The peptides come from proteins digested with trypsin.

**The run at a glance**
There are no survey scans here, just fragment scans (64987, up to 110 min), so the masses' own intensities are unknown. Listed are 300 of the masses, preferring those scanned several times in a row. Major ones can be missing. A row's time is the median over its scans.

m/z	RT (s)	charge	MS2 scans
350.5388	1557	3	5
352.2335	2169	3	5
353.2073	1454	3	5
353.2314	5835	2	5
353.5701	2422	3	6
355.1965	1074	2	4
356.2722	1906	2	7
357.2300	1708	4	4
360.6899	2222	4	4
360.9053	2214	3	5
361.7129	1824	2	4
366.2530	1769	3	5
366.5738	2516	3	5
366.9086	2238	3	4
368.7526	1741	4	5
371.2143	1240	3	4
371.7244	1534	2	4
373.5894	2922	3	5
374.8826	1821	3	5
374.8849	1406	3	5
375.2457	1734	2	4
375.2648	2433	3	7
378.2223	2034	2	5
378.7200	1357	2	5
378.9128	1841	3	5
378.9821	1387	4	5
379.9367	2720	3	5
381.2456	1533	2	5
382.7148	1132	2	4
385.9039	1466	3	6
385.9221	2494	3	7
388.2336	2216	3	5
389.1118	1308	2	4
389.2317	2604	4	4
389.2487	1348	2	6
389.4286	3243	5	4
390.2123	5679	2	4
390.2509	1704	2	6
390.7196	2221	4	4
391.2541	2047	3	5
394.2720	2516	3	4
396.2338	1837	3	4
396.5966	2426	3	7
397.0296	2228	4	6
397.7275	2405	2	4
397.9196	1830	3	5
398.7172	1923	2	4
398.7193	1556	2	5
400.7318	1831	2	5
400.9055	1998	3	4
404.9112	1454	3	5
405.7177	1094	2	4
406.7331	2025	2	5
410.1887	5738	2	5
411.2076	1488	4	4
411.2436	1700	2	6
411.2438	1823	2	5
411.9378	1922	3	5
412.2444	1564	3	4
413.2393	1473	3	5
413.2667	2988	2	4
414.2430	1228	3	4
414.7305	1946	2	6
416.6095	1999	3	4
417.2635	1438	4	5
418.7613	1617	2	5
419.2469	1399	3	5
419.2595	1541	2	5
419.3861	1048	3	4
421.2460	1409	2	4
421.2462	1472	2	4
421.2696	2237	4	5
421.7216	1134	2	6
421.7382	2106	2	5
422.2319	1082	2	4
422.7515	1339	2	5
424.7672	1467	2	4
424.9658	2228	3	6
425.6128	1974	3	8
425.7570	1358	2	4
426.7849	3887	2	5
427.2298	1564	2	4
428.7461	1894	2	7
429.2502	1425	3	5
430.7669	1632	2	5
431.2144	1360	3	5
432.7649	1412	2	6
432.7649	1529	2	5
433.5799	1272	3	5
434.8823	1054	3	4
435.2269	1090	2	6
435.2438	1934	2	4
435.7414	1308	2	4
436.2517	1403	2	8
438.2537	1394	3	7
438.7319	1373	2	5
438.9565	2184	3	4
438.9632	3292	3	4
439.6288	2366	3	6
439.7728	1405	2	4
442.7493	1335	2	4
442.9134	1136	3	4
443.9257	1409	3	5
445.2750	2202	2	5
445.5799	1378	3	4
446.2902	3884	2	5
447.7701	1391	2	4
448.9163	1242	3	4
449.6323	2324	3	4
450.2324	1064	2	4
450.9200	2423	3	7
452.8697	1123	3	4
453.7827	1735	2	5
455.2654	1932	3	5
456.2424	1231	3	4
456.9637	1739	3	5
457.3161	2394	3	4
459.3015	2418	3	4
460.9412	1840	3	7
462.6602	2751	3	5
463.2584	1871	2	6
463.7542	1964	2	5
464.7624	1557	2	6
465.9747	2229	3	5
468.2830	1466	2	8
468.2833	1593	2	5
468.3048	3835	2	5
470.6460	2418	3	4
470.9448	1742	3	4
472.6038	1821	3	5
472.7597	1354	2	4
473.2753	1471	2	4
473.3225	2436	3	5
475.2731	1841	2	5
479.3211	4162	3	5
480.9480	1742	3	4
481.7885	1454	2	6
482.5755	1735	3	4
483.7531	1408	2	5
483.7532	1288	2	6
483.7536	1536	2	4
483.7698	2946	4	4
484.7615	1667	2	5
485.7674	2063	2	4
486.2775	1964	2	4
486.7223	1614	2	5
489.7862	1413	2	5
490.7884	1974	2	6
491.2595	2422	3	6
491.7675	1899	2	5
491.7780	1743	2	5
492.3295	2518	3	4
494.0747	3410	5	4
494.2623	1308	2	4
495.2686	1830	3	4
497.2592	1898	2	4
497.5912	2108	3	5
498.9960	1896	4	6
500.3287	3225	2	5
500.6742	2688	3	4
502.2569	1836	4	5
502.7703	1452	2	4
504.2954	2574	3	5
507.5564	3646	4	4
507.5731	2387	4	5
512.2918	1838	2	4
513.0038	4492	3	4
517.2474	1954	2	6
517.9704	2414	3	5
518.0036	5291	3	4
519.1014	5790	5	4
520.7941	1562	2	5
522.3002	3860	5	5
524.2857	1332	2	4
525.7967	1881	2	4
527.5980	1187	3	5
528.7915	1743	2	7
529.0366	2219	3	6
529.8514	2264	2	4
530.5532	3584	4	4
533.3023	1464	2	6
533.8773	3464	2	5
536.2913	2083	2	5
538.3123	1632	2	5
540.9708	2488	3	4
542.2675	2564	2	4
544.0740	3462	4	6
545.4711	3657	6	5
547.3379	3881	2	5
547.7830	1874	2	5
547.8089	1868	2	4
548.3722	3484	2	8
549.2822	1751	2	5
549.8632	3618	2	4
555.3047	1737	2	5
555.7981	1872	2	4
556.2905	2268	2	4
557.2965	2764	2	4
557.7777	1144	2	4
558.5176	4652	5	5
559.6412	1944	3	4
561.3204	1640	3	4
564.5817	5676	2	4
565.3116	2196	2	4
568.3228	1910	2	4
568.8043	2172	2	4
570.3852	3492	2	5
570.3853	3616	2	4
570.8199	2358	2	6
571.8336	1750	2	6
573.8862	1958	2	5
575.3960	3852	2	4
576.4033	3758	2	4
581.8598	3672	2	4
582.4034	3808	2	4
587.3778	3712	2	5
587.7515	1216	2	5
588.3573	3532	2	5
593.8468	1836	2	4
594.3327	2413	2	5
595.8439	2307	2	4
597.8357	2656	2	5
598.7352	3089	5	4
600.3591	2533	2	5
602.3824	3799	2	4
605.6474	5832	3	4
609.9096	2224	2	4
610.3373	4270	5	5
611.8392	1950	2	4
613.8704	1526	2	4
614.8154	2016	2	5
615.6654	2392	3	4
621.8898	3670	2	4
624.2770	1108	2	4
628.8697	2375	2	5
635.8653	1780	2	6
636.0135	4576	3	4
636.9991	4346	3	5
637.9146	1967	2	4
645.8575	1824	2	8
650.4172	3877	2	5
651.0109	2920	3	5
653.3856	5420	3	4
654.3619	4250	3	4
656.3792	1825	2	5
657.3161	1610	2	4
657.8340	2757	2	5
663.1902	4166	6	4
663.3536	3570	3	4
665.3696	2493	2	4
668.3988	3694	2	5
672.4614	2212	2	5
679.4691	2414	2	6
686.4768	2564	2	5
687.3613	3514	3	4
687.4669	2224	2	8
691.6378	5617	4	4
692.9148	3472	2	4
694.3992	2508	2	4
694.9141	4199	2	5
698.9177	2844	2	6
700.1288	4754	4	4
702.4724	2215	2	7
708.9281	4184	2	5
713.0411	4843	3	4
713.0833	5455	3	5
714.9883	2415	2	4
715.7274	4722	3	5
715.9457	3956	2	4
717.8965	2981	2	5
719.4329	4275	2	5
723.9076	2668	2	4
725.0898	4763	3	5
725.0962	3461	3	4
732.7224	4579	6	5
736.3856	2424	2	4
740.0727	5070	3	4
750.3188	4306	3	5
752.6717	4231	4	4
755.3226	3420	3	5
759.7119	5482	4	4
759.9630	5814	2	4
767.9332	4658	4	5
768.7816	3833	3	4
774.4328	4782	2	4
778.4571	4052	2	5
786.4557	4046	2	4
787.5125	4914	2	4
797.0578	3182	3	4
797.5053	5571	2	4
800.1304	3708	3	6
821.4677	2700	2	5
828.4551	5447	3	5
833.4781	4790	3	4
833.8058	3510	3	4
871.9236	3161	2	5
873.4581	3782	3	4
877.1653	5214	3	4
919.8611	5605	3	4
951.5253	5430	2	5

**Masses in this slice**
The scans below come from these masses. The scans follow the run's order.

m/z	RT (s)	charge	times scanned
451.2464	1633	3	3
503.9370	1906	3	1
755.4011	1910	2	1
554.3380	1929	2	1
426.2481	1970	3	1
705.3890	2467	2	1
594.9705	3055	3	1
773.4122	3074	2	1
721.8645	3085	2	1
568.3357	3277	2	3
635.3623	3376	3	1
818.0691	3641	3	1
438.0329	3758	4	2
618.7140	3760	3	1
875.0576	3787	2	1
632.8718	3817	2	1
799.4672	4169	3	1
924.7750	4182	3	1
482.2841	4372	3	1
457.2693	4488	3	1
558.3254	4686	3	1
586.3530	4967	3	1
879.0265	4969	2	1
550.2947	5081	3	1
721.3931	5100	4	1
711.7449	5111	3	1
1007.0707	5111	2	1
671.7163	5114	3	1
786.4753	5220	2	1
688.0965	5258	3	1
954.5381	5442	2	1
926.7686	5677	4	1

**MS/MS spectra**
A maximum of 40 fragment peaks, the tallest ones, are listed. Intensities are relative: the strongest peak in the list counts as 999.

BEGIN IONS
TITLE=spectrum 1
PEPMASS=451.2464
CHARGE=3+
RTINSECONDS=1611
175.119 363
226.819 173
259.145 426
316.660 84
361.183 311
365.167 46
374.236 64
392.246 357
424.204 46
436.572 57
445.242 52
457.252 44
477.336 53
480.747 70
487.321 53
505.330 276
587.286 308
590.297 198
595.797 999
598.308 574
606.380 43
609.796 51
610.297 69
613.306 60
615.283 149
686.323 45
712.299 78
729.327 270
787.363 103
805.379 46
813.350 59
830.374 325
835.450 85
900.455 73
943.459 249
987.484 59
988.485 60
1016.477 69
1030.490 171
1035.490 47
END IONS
ID: [TMTpro]-SLTNDRGER, probability 99%
Assigned peaks:
- 175.119: y1
- 259.145: y4^2
- 316.660: y5^2
- 361.183: y3
- 365.167: y6-NH3^2
- 392.246: b1
- 424.204: y7^2
- 445.242: p-H2O^3
- 477.336: a2
- 480.747: y8^2
- 487.321: b2-H2O
- 505.330: b2
- 606.380: b3
- 615.283: y5-NH3
- 729.327: y6-NH3
- 830.374: y7-NH3
- 835.450: b5
- 943.459: y8-NH3

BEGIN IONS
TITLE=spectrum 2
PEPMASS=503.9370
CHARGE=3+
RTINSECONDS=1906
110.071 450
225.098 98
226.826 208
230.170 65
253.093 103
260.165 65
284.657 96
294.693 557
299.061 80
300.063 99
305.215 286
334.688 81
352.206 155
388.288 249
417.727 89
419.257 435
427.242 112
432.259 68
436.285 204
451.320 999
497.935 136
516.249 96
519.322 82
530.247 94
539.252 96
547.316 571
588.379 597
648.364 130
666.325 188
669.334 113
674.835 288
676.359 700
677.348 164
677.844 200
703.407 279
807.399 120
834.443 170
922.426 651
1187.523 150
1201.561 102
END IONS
ID: [TMTpro]-NQEMDHK[TMTpro], probability 99%
Assigned peaks:
- 110.071: Imm-H
- 225.098: internal DH-CO
- 253.093: internal DH
- 294.693: y2^2
- 305.215: whole tag
- 352.206: y3^2
- 417.727: y4^2
- 419.257: b1
- 451.320: y1
- 497.935: p-H2O^3
- 519.322: a2
- 530.247: b6^2
- 547.316: b2
- 588.379: y2
- 648.364: a3
- 676.359: b3
- 703.407: y3
- 807.399: b4
- 834.443: y4
- 922.426: b5

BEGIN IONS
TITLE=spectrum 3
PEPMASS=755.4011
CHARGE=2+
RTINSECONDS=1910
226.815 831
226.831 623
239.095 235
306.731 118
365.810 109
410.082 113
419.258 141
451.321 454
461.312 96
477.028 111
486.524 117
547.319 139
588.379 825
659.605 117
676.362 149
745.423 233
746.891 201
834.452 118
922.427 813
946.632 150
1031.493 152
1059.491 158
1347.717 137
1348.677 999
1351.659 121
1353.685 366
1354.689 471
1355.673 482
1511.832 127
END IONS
The same neutral mass as scan 2, at another charge and at about the same time. The peaks in common include scan 2's b1, b2, b3, b5, y1, y2 and y4.
ID: [TMTpro]-NQEMDHK[TMTpro], probability 98%
Assigned peaks:
- 419.258: b1
- 451.321: y1
- 547.319: b2
- 588.379: y2
- 676.362: b3
- 746.891: p-NH3^2
- 834.452: y4
- 922.427: b5
- 1031.493: a6
- 1059.491: b6

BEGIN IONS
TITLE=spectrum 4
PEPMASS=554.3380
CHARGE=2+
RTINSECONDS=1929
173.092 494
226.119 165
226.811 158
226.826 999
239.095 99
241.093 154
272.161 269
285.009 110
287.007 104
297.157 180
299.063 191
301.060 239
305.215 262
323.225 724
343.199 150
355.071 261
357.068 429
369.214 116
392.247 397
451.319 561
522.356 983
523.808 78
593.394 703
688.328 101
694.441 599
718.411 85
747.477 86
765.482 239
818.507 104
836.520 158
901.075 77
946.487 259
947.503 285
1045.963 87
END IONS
ID: TAVAATAAK[TMTpro], probability 99%
Assigned peaks:
- 173.092: b2
- 272.161: b3
- 305.215: whole tag
- 343.199: b4
- 451.319: y1
- 522.356: y2
- 593.394: y3
- 694.441: y4
- 747.477: y5-H2O
- 765.482: y5
- 818.507: y6-H2O
- 836.520: y6

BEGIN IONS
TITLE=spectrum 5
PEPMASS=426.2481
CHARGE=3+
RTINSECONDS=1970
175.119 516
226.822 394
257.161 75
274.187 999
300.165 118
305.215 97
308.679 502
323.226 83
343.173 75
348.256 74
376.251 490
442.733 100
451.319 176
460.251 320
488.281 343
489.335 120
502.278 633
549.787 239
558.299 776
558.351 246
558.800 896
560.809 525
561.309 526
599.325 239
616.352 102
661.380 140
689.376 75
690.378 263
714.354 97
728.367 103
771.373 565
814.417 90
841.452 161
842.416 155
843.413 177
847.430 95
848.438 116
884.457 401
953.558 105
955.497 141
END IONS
ID: [TMTpro]-ALGDRGEVR, probability 99%
Assigned peaks:
- 175.119: y1
- 257.161: y2-NH3
- 274.187: y2
- 300.165: y5-NH3^2
- 305.215: whole tag
- 308.679: y5^2
- 343.173: internal RGE
- 348.256: a1
- 376.251: b1
- 442.733: y8-NH3^2
- 460.251: y4
- 489.335: b2
- 502.278: b7^2
- 599.325: y5-NH3
- 616.352: y5
- 661.380: b4
- 714.354: y6-NH3
- 771.373: y7-NH3
- 884.457: y8-NH3

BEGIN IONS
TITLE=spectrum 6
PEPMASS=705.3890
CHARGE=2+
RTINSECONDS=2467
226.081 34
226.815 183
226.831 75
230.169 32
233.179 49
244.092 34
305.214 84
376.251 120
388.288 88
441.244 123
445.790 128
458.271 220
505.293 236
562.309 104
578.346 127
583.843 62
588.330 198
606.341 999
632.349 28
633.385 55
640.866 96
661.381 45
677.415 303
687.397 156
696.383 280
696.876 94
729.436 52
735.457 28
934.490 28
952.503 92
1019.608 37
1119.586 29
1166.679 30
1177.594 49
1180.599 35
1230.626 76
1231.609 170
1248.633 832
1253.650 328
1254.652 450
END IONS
ID: ENFEK[TMTpro]PSVR, probability 99%
Assigned peaks:
- 226.081: b2-H2O
- 244.092: b2
- 305.214: whole tag
- 441.244: y4-NH3
- 445.790: y5^2
- 458.271: y4
- 583.843: y7^2
- 632.349: y8-NH3^2
- 640.866: y8^2
- 696.383: p-H2O^2
- 696.876: p-NH3^2
- 934.490: b5-H2O
- 952.503: b5
- 1019.608: y6
- 1166.679: y7

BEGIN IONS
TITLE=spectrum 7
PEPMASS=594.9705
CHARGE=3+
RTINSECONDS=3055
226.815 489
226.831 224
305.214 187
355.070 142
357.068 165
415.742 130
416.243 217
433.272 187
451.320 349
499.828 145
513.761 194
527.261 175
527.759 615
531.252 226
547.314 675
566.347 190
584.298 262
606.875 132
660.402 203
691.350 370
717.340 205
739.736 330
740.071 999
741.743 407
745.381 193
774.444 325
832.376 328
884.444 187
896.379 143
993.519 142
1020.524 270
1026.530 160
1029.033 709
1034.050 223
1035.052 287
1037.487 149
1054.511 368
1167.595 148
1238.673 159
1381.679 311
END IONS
ID: [TMTpro]-QNLNIDSVSEM[Oxidation]RG, probability 90%
Assigned peaks:
- 305.214: whole tag
- 433.272: b1
- 531.252: y5-CH4SO
- 547.314: b2
- 660.402: b3
- 774.444: b4
- 832.376: y8-CH4SO
- 896.379: y8

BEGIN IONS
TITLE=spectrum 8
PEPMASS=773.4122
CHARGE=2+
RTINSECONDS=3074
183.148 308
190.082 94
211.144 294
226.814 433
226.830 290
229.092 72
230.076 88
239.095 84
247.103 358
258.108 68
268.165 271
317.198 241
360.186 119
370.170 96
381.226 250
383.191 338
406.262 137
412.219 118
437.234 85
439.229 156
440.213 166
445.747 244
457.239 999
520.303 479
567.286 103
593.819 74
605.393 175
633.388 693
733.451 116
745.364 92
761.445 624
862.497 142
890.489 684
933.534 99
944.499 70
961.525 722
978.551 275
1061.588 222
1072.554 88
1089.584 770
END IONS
ID: [TMTpro]-TNLQEAQPLGNG, probability 99%
Assigned peaks:
- 183.148: internal PL-CO
- 190.082: y2
- 211.144: internal PL
- 229.092: y3-H2O
- 230.076: y3-NH3
- 247.103: y3
- 258.108: internal QE
- 268.165: internal PLG
- 360.186: y4
- 406.262: b1
- 440.213: y5-NH3
- 457.239: y5
- 520.303: b2
- 605.393: a3
- 633.388: b3
- 733.451: a4
- 761.445: b4
- 862.497: a5
- 890.489: b5
- 933.534: a6
- 944.499: b6-NH3
- 961.525: b6
- 1061.588: a7
- 1072.554: b7-NH3
- 1089.584: b7

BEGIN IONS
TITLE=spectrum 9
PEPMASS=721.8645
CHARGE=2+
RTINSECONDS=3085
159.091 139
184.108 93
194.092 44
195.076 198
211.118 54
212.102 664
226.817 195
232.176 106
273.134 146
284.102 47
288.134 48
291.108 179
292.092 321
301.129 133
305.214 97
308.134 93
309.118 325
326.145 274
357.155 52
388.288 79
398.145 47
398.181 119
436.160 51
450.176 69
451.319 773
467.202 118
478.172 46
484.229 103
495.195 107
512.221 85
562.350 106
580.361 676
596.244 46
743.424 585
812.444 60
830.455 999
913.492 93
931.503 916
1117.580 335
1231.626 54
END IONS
ID: NPNWTSYEK[TMTpro], probability 99%
Assigned peaks:
- 159.091: Imm-W
- 184.108: a2
- 194.092: b2-H2O
- 195.076: b2-NH3
- 212.102: b2
- 273.134: internal NW-CO
- 288.134: internal WT
- 301.129: internal NW
- 305.214: whole tag
- 308.134: b3-H2O
- 309.118: b3-NH3
- 326.145: b3
- 398.181: internal PNW
- 451.319: y1
- 484.229: a4
- 495.195: b4-NH3
- 512.221: b4
- 562.350: y2-H2O
- 580.361: y2
- 596.244: b5-NH3
- 743.424: y3
- 812.444: y4-H2O
- 830.455: y4
- 913.492: y5-H2O
- 931.503: y5
- 1117.580: y6
- 1231.626: y7

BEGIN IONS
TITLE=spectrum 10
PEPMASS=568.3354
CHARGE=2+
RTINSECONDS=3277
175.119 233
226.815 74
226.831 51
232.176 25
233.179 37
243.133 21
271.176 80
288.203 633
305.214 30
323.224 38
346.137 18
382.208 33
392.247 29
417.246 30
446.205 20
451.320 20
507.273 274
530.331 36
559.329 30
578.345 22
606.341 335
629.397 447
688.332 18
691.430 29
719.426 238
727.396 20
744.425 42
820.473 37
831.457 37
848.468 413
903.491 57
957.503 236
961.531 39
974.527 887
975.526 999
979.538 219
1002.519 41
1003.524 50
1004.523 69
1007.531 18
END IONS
ID: [TMTpro]-SDVIEIR, probability 99%
Assigned peaks:
- 175.119: y1
- 243.133: internal IE
- 271.176: y2-NH3
- 288.203: y2
- 305.214: whole tag
- 392.247: b1
- 417.246: y3
- 507.273: b2
- 530.331: y4
- 559.329: p-H2O^2
- 578.345: a3
- 606.341: b3
- 629.397: y5
- 691.430: a4
- 719.426: b4
- 727.396: y6-NH3
- 744.425: y6
- 820.473: a5
- 848.468: b5

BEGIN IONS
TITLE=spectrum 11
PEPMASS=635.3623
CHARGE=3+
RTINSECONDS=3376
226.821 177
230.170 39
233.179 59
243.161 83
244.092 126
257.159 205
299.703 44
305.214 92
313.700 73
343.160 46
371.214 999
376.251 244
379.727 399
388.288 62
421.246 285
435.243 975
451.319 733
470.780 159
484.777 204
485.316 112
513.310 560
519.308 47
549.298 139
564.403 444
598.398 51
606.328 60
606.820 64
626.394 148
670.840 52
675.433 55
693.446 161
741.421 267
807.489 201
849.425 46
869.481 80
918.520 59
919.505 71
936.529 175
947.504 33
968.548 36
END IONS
ID: [TMTpro]-AHIDQVENELK[TMTpro], probability 99%
Assigned peaks:
- 244.092: internal DQ
- 257.159: b2^2
- 305.214: whole tag
- 313.700: b3^2
- 343.160: internal DQV
- 371.214: b4^2
- 376.251: b1
- 435.243: b5^2
- 451.319: y1
- 484.777: b6^2
- 485.316: a2
- 513.310: b2
- 549.298: b7^2
- 564.403: y2
- 598.398: a3
- 626.394: b3
- 670.840: b9^2
- 675.433: y3-H2O
- 693.446: y3
- 741.421: b4
- 807.489: y4
- 869.481: b5
- 918.520: y5-H2O
- 919.505: y5-NH3
- 936.529: y5
- 968.548: b6

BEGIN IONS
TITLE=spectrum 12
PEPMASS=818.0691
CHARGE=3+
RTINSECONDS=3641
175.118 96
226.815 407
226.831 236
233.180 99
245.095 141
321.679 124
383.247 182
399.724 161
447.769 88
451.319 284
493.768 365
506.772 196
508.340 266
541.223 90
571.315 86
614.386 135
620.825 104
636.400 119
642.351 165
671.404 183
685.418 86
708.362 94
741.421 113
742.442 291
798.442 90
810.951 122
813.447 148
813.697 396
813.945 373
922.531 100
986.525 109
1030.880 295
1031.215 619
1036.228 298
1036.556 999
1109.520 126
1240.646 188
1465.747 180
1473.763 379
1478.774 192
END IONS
ID: [TMTpro]-SNMASADQPSVMDEAYK[TMTpro], probability 90%
Assigned peaks:
- 451.319: y1
- 614.386: y2
- 685.418: y3
- 708.362: b4
- 1109.520: b8
Probable co-eluting peptide: [TMTpro]-HEAVGVDLDPEPM[Oxidation]AYGK[TMTpro] (3+, m/z 818.09): y2 508.340, b2 571.315, b3 642.351, y3 671.404, b4 741.421, y4 742.442, b5 798.442, y6 986.525, b9 1240.646

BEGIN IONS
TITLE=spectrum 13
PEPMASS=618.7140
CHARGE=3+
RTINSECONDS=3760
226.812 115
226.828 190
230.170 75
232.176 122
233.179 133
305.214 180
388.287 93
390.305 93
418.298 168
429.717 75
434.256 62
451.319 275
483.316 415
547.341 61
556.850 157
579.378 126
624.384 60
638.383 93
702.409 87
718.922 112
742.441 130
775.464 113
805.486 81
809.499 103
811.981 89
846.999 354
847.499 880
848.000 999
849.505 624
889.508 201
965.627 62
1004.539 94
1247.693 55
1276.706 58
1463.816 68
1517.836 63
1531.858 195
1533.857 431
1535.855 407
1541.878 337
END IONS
ID: [TMTpro]-IK[TMTpro]DFYQK[TMTpro], probability 99%
Assigned peaks:
- 305.214: whole tag
- 390.305: a1
- 418.298: b1
- 451.319: y1
- 483.316: b3^2
- 556.850: b4^2
- 579.378: y2
- 638.383: b5^2
- 702.409: b6^2
- 718.922: y6^2
- 742.441: y3
- 889.508: y4
- 965.627: b3
- 1004.539: y5

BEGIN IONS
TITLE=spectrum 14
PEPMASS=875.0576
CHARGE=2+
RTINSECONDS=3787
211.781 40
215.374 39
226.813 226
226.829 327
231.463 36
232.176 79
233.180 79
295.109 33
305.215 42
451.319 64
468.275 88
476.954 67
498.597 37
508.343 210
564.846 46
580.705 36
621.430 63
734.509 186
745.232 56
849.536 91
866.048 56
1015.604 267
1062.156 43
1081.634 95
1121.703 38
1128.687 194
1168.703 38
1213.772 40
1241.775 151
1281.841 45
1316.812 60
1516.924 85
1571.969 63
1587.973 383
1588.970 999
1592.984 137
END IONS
ID: [TMTpro]-YK[TMTpro]DLIGK[TMTpro], probability 75%; alternatively [TMTpro]-YK[TMTpro]DILGK[TMTpro], probability 20%
Assigned peaks under the best match:
- 305.215: whole tag
- 451.319: y1
- 468.275: b1
- 508.343: y2
- 564.846: b4^2
- 621.430: y3
- 734.509: y4
- 849.536: y5
- 866.048: p-H2O^2
- 1015.604: b3
- 1128.687: b4
- 1213.772: a5
- 1241.775: b5
- 1281.841: y6

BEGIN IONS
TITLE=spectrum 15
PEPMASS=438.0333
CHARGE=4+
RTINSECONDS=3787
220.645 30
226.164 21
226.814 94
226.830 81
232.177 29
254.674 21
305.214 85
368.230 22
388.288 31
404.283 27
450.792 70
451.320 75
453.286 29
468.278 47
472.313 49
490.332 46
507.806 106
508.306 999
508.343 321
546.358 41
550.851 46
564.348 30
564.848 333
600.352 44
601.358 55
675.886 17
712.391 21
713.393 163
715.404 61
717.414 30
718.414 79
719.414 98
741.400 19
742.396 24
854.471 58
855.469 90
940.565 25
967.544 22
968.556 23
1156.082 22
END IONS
ID: [TMTpro]-YK[TMTpro]DLIGK[TMTpro], probability 75%; alternatively [TMTpro]-YK[TMTpro]DILGK[TMTpro], probability 20%
Assigned peaks under the best match:
- 226.164: y1^2
- 254.674: y2^2
- 305.214: whole tag
- 450.792: b2^2
- 451.320: y1
- 468.278: b1
- 490.332: y2-H2O
- 508.306: b3^2
- 508.343: y2
- 564.848: b4^2

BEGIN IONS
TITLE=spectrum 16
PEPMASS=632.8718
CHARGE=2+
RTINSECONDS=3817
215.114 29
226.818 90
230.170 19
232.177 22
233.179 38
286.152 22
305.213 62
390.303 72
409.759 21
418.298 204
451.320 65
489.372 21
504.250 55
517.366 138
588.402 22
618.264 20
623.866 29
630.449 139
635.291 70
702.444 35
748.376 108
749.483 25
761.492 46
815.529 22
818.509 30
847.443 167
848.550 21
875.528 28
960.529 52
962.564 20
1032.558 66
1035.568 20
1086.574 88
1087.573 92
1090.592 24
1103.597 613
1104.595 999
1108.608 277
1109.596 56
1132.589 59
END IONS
ID: [TMTpro]-LVIMGGSAGR, probability 99%
Assigned peaks:
- 215.114: y2-NH3
- 286.152: y3-NH3
- 305.213: whole tag
- 390.303: a1
- 418.298: b1
- 489.372: a2
- 504.250: y6
- 517.366: b2
- 618.264: y7-NH3
- 623.866: p-H2O^2
- 630.449: b3
- 635.291: y7
- 748.376: y8
- 761.492: b4
- 818.509: b5
- 847.443: y9
- 875.528: b6
- 962.564: b7

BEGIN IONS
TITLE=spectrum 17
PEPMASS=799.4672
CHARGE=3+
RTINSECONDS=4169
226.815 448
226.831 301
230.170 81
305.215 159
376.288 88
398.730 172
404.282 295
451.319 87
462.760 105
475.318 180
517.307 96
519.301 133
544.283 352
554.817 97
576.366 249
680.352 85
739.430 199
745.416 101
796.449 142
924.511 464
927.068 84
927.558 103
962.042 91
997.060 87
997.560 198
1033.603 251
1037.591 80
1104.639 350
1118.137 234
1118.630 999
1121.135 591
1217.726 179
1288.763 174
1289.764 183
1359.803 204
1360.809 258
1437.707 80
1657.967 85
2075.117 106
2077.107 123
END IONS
ID: [TMTpro]-VATYGQIAALAGK[TMTpro]PQGSR, probability 99%
Assigned peaks:
- 305.215: whole tag
- 376.288: a1
- 404.282: b1
- 475.318: b2
- 517.307: y7^2
- 544.283: y5
- 576.366: b3
- 739.430: b4
- 796.449: b5
- 924.511: b6
- 927.068: b13^2
- 997.060: y17^2
- 997.560: y17^2 isotope
- 1033.603: y7
- 1037.591: b7
- 1104.639: y8
- 1217.726: y9
- 1288.763: y10
- 1289.764: y10 isotope
- 1359.803: y11
- 1360.809: y11 isotope
- 1657.967: y14

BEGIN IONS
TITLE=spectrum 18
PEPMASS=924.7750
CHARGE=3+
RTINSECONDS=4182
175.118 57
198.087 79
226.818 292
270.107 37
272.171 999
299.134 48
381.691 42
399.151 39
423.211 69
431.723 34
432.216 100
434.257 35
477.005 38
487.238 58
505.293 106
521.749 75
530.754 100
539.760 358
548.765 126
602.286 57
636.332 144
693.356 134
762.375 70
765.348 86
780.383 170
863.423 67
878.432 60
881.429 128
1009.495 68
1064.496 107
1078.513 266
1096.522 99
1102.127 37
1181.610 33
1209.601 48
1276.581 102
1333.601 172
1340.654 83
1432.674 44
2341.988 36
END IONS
ID: [TMTpro]-EAMGSTQSIMVGPDGELYGASDPR, probability 99%
Assigned peaks:
- 175.118: y1
- 270.107: internal GPD
- 272.171: y2
- 399.151: internal PDGE
- 434.257: b1
- 505.293: b2
- 602.286: y6
- 636.332: b3
- 693.356: b4
- 762.375: b5-H2O
- 765.348: y7
- 780.383: b5
- 863.423: b6-H2O
- 878.432: y8
- 881.429: b6
- 1009.495: b7
- 1064.496: y10
- 1078.513: b8-H2O
- 1096.522: b8
- 1181.610: a9
- 1209.601: b9
- 1276.581: y12
- 1333.601: y13
- 1340.654: b10
- 1432.674: y14

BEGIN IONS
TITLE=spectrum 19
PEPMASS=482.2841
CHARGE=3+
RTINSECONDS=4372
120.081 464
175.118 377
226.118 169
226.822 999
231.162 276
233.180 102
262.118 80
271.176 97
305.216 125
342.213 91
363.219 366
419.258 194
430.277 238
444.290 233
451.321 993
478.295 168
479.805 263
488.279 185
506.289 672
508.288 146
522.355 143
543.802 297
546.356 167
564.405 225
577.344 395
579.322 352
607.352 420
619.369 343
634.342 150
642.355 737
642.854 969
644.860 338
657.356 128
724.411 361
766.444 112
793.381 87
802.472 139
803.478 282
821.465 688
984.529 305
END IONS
ID: [TMTpro]-RYPFFAALR, probability 99%
Assigned peaks:
- 120.081: Imm-F
- 175.118: y1
- 231.162: b1^2
- 271.176: y2-NH3
- 305.216: whole tag
- 342.213: y3-NH3
- 430.277: y4
- 508.288: b5^2
- 543.802: b6^2
- 577.344: y5
- 579.322: b7^2
- 607.352: b2-NH3
- 724.411: y6
- 821.465: y7
- 984.529: y8

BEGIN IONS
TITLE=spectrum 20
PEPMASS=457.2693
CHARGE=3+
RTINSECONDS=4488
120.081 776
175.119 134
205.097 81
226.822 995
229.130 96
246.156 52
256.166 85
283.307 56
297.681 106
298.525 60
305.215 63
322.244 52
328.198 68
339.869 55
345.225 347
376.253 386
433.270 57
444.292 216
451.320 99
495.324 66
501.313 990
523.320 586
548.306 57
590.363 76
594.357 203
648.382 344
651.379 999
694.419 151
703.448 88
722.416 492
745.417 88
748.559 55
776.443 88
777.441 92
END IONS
ID: [TMTpro]-AFAGAFGVVAR, probability 99%
Assigned peaks:
- 120.081: Imm-F
- 175.119: y1
- 205.097: internal FG
- 229.130: y2-NH3
- 246.156: y2
- 256.166: internal GVV
- 305.215: whole tag
- 328.198: y3-NH3
- 345.225: y3
- 376.253: b1
- 444.292: y4
- 495.324: a2
- 501.313: y5
- 523.320: b2
- 594.357: b3
- 648.382: y6
- 651.379: b4
- 694.419: a5
- 722.416: b5
- 776.443: y8

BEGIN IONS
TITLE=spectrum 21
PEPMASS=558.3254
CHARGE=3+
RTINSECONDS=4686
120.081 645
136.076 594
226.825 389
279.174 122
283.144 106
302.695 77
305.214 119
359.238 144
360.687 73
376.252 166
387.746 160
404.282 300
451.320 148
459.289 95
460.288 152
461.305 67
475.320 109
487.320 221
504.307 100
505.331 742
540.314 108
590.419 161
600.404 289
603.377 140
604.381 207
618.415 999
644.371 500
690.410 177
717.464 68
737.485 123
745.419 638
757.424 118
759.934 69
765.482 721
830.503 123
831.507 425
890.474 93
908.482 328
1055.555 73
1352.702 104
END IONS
ID: [TMTpro]-VTIFYTSPTAIR, probability 99%
Assigned peaks:
- 120.081: Imm-F
- 136.076: Imm-Y
- 279.174: y5^2
- 305.214: whole tag
- 359.238: y3
- 404.282: b1
- 460.288: y4
- 487.320: b2-H2O
- 505.331: b2
- 540.314: y5-NH3
- 590.419: a3
- 600.404: b3-H2O
- 618.415: b3
- 644.371: y6
- 737.485: a4
- 745.419: y7
- 765.482: b4
- 890.474: y8-H2O
- 908.482: y8
- 1055.555: y9

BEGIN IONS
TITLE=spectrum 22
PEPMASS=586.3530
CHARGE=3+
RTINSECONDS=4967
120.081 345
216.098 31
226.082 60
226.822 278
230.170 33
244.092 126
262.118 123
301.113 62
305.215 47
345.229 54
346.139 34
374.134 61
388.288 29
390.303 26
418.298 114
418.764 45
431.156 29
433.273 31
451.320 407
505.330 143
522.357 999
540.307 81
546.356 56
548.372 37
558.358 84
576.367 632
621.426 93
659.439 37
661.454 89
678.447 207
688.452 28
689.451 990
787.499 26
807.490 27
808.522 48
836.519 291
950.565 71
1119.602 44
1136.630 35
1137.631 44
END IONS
ID: [TMTpro]-LSALFNEGVAK[TMTpro], probability 99%
Assigned peaks:
- 120.081: Imm-F
- 216.098: internal NE-CO
- 226.082: internal NE-H2O
- 244.092: internal NE
- 262.118: internal FN
- 301.113: internal NEG
- 305.215: whole tag
- 390.303: a1
- 418.298: b1
- 451.320: y1
- 505.330: b2
- 522.357: y2
- 548.372: a3
- 558.358: b3-H2O
- 576.367: b3
- 621.426: y3
- 661.454: a4
- 678.447: y4
- 689.451: b4
- 807.490: y5
- 808.522: a5
- 836.519: b5
- 950.565: b6
- 1119.602: b8-NH3
- 1136.630: b8
- 1137.631: b8 isotope

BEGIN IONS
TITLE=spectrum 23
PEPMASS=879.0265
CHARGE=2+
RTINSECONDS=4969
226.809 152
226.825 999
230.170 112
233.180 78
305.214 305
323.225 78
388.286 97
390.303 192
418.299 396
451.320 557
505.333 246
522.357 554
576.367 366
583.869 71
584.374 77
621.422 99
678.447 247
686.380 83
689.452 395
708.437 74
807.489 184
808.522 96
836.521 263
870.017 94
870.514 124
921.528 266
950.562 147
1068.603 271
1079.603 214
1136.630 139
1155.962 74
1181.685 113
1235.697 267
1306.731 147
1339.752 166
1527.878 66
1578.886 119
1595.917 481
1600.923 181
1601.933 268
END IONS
Same neutral mass as scan 22, in a different charge state and at about the same time. Recurring here: scan 22's b5, b6, b8, y1, y2, y3, y4 and y5.
ID: [TMTpro]-LSALFNEGVAK[TMTpro], probability 99%
Assigned peaks:
- 305.214: whole tag
- 390.303: a1
- 418.299: b1
- 451.320: y1
- 505.333: b2
- 522.357: y2
- 576.367: b3
- 621.422: y3
- 678.447: y4
- 689.452: b4
- 807.489: y5
- 808.522: a5
- 836.521: b5
- 870.017: p-H2O^2
- 870.514: p-NH3^2
- 921.528: y6
- 950.562: b6
- 1068.603: y7
- 1079.603: b7
- 1136.630: b8
- 1181.685: y8
- 1235.697: b9
- 1306.731: b10
- 1339.752: y10

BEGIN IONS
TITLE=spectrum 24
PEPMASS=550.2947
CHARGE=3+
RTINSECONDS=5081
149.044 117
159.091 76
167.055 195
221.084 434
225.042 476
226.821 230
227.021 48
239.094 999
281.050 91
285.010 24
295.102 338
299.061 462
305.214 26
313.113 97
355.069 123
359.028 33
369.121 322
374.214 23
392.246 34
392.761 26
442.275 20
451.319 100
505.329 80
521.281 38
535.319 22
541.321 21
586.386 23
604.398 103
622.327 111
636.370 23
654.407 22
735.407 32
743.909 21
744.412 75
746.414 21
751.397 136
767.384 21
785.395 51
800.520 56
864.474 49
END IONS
ID: [TMTpro]-SLMDLYTFAQR, probability 90%
Assigned peaks:
- 305.214: whole tag
- 374.214: y3
- 392.246: b1
- 505.329: b2
- 521.281: y4
- 622.327: y5
- 636.370: b3
- 751.397: b4
- 767.384: y6-H2O
- 785.395: y6
- 864.474: b5

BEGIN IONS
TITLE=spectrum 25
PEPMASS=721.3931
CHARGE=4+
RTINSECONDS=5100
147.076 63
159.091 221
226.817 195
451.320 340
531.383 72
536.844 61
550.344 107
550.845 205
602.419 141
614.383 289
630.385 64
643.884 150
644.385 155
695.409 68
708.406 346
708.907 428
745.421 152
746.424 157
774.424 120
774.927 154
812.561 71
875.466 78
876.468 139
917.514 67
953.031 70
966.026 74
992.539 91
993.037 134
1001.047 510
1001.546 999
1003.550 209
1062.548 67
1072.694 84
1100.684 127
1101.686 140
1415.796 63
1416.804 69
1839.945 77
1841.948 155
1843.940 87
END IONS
ID: [TMTpro]-LIAPLPAQHQAFNQAWTTAVTATQ, probability 90%
Assigned peaks:
- 147.076: y1
- 159.091: Imm-W
- 531.383: b2
- 602.419: b3
- 614.383: b9-H2O^2
- 812.561: b5
- 917.514: b14^2
- 953.031: b15^2

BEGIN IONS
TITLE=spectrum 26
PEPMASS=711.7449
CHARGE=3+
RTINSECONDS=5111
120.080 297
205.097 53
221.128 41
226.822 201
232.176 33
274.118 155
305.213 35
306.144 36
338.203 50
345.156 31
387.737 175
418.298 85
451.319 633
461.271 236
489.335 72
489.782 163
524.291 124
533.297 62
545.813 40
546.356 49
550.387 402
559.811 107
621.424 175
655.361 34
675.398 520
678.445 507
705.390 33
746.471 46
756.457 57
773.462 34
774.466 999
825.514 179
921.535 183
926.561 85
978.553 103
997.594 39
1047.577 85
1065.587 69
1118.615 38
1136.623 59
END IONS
ID: [TMTpro]-LAGEVFGSAATFGAVK[TMTpro], probability 99%
Assigned peaks:
- 120.080: Imm-F
- 205.097: internal FG
- 305.213: whole tag
- 306.144: internal TFG
- 418.298: b1
- 451.319: y1
- 489.335: b2
- 546.356: b3
- 550.387: y2
- 621.424: y3
- 675.398: b4
- 678.445: y4
- 746.471: a5
- 756.457: b5-H2O
- 774.466: b5
- 825.514: y5
- 921.535: b6
- 926.561: y6
- 978.553: b7
- 997.594: y7
- 1047.577: b8-H2O
- 1065.587: b8
- 1118.615: b9-H2O
- 1136.623: b9

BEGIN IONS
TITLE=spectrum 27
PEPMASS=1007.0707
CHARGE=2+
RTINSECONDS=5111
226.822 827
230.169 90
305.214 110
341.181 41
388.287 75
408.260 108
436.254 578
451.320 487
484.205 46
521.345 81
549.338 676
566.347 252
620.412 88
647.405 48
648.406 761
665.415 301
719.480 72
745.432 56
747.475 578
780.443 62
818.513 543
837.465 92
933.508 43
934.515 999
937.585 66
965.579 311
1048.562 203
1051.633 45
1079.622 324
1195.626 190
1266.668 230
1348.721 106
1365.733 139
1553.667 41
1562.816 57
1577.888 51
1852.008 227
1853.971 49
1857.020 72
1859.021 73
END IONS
ID: [TMTpro]-MLVVAFNPGDVDK[TMTpro], probability 99%
Assigned peaks:
- 305.214: whole tag
- 408.260: a1
- 436.254: b1
- 451.320: y1
- 484.205: internal PGDVD
- 521.345: a2
- 549.338: b2
- 566.347: y2
- 620.412: a3
- 647.405: y3-H2O
- 648.406: b3
- 665.415: y3
- 719.480: a4
- 747.475: b4
- 780.443: y4
- 818.513: b5
- 837.465: y5
- 934.515: y6
- 937.585: a6
- 965.579: b6
- 1048.562: y7
- 1051.633: a7
- 1079.622: b7
- 1195.626: y8
- 1266.668: y9
- 1348.721: b10
- 1365.733: y10
- 1562.816: b12
- 1577.888: y12

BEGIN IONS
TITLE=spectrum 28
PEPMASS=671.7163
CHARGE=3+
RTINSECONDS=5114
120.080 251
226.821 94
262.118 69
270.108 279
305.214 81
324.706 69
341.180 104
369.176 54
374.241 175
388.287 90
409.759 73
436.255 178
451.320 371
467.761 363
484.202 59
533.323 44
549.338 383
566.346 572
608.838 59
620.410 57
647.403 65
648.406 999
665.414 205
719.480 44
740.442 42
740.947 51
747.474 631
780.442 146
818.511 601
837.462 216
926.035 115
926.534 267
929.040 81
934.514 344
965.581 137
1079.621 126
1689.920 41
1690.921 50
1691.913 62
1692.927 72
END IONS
The same neutral mass as scan 27, at another charge and at about the same time. Shared peaks include that scan's b6, b7, y1, y2, y3, y4, y5 and y6.
ID: [TMTpro]-MLVVAFNPGDVDK[TMTpro], probability 99%
Assigned peaks:
- 120.080: Imm-F
- 262.118: internal FN
- 270.108: internal PGD
- 305.214: whole tag
- 369.176: internal PGDV
- 436.255: b1
- 451.320: y1
- 467.761: y6^2
- 484.202: internal PGDVD
- 549.338: b2
- 566.346: y2
- 620.410: a3
- 647.403: y3-H2O
- 648.406: b3
- 665.414: y3
- 719.480: a4
- 747.474: b4
- 780.442: y4
- 818.511: b5
- 837.462: y5
- 934.514: y6
- 965.581: b6
- 1079.621: b7

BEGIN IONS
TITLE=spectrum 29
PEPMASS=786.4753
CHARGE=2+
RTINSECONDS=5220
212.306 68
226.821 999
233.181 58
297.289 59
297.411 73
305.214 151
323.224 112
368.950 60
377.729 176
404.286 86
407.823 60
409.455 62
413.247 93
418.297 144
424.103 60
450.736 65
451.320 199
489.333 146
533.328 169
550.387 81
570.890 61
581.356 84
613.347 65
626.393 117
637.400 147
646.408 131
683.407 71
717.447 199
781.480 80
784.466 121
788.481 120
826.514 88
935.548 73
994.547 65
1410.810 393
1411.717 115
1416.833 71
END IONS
ID: [TMTpro]-VELAAFWK[TMTpro], probability 99%
Assigned peaks:
- 305.214: whole tag
- 404.286: b1
- 451.320: y1
- 533.328: b2
- 637.400: y2
- 646.408: b3
- 717.447: b4
- 784.466: y3
- 788.481: b5
- 935.548: b6

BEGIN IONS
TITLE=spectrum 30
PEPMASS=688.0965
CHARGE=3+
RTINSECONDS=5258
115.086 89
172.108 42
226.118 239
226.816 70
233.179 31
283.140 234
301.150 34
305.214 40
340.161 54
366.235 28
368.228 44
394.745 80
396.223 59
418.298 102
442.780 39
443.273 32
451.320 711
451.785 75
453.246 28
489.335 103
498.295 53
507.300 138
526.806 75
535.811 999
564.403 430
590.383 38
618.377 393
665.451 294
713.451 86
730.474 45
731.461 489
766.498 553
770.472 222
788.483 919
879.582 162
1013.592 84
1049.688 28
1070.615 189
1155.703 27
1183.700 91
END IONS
ID: [TMTpro]-LAELGPQGLITTLK[TMTpro], probability 99%
Assigned peaks:
- 226.118: internal PQ
- 283.140: internal GPQ
- 305.214: whole tag
- 340.161: internal GPQG
- 396.223: internal LGPQ
- 418.298: b1
- 451.320: y1
- 489.335: b2
- 564.403: y2
- 590.383: a3
- 618.377: b3
- 665.451: y3
- 713.451: b4-H2O
- 731.461: b4
- 766.498: y4
- 770.472: b5-H2O
- 788.483: b5
- 879.582: y5
- 1013.592: b7
- 1049.688: y7
- 1070.615: b8
- 1155.703: a9
- 1183.700: b9

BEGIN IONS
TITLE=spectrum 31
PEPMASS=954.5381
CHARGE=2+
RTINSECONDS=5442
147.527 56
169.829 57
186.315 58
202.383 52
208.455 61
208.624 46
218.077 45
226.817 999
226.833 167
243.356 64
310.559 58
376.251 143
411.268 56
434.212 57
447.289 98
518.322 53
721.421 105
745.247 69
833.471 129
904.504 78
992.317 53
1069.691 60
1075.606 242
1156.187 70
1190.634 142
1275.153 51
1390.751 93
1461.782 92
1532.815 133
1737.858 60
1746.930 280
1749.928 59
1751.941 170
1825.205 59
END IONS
ID: [TMTpro]-AAASIDALLSSAASLSR, probability 90%
Assigned peaks:
- 376.251: b1
- 447.289: b2
- 518.322: b3
- 833.471: b6
- 904.504: b7
- 1075.606: y11
- 1190.634: y12
- 1390.751: y14
- 1461.782: y15
- 1532.815: y16

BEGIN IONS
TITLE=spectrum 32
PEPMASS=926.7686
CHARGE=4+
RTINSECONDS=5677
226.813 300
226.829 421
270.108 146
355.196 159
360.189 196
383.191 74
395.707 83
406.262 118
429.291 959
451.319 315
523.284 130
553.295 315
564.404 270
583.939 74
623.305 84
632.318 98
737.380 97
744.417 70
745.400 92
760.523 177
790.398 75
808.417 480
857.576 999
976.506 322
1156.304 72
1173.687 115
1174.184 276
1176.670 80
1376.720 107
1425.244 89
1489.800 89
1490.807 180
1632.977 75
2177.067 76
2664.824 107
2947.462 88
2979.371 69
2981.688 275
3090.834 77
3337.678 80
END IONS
ID: [TMTpro]-TM[Oxidation]PSAPAPDGLPSETQIAQSLAHLLPPVLK[TMTpro], probability 90%
Assigned peaks:
- 270.108: internal PDG
- 355.196: internal GLPS
- 383.191: internal PDGL
- 406.262: b1
- 429.291: y5^2
- 451.319: y1
- 553.295: b2
- 564.404: y2
- 737.380: b4
- 744.417: b5-CH4SO
- 760.523: y4
- 808.417: b5
- 857.576: y5
- 976.506: b7
- 1173.687: y19^2
- 1174.184: y19^2 isotope

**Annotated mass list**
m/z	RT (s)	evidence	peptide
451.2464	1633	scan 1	[TMTpro]-SLTNDRGER
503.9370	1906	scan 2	[TMTpro]-NQEMDHK[TMTpro]
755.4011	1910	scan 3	[TMTpro]-NQEMDHK[TMTpro]
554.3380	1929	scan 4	TAVAATAAK[TMTpro]
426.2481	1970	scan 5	[TMTpro]-ALGDRGEVR
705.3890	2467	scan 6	ENFEK[TMTpro]PSVR
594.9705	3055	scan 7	[TMTpro]-QNLNIDSVSEM[Oxidation]RG
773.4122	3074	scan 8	[TMTpro]-TNLQEAQPLGNG
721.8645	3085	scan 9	NPNWTSYEK[TMTpro]
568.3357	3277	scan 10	[TMTpro]-SDVIEIR
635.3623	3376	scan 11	[TMTpro]-AHIDQVENELK[TMTpro]
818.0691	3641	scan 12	[TMTpro]-SNMASADQPSVMDEAYK[TMTpro]
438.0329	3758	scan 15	[TMTpro]-YK[TMTpro]DLIGK[TMTpro] (I or L uncertain)
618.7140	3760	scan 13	[TMTpro]-IK[TMTpro]DFYQK[TMTpro]
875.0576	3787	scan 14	[TMTpro]-YK[TMTpro]DLIGK[TMTpro] (I or L uncertain)
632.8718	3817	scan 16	[TMTpro]-LVIMGGSAGR
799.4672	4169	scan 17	[TMTpro]-VATYGQIAALAGK[TMTpro]PQGSR
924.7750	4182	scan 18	[TMTpro]-EAMGSTQSIMVGPDGELYGASDPR
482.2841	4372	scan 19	[TMTpro]-RYPFFAALR
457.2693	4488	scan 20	[TMTpro]-AFAGAFGVVAR
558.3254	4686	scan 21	[TMTpro]-VTIFYTSPTAIR
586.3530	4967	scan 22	[TMTpro]-LSALFNEGVAK[TMTpro]
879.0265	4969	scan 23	[TMTpro]-LSALFNEGVAK[TMTpro]
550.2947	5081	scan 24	[TMTpro]-SLMDLYTFAQR
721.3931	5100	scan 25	[TMTpro]-LIAPLPAQHQAFNQAWTTAVTATQ
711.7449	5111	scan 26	[TMTpro]-LAGEVFGSAATFGAVK[TMTpro]
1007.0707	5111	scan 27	[TMTpro]-MLVVAFNPGDVDK[TMTpro]
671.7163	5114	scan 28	[TMTpro]-MLVVAFNPGDVDK[TMTpro]
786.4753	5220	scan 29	[TMTpro]-VELAAFWK[TMTpro]
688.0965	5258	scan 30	[TMTpro]-LAELGPQGLITTLK[TMTpro]
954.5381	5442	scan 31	[TMTpro]-AAASIDALLSSAASLSR
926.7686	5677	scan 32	[TMTpro]-TM[Oxidation]PSAPAPDGLPSETQIAQSLAHLLPPVLK[TMTpro]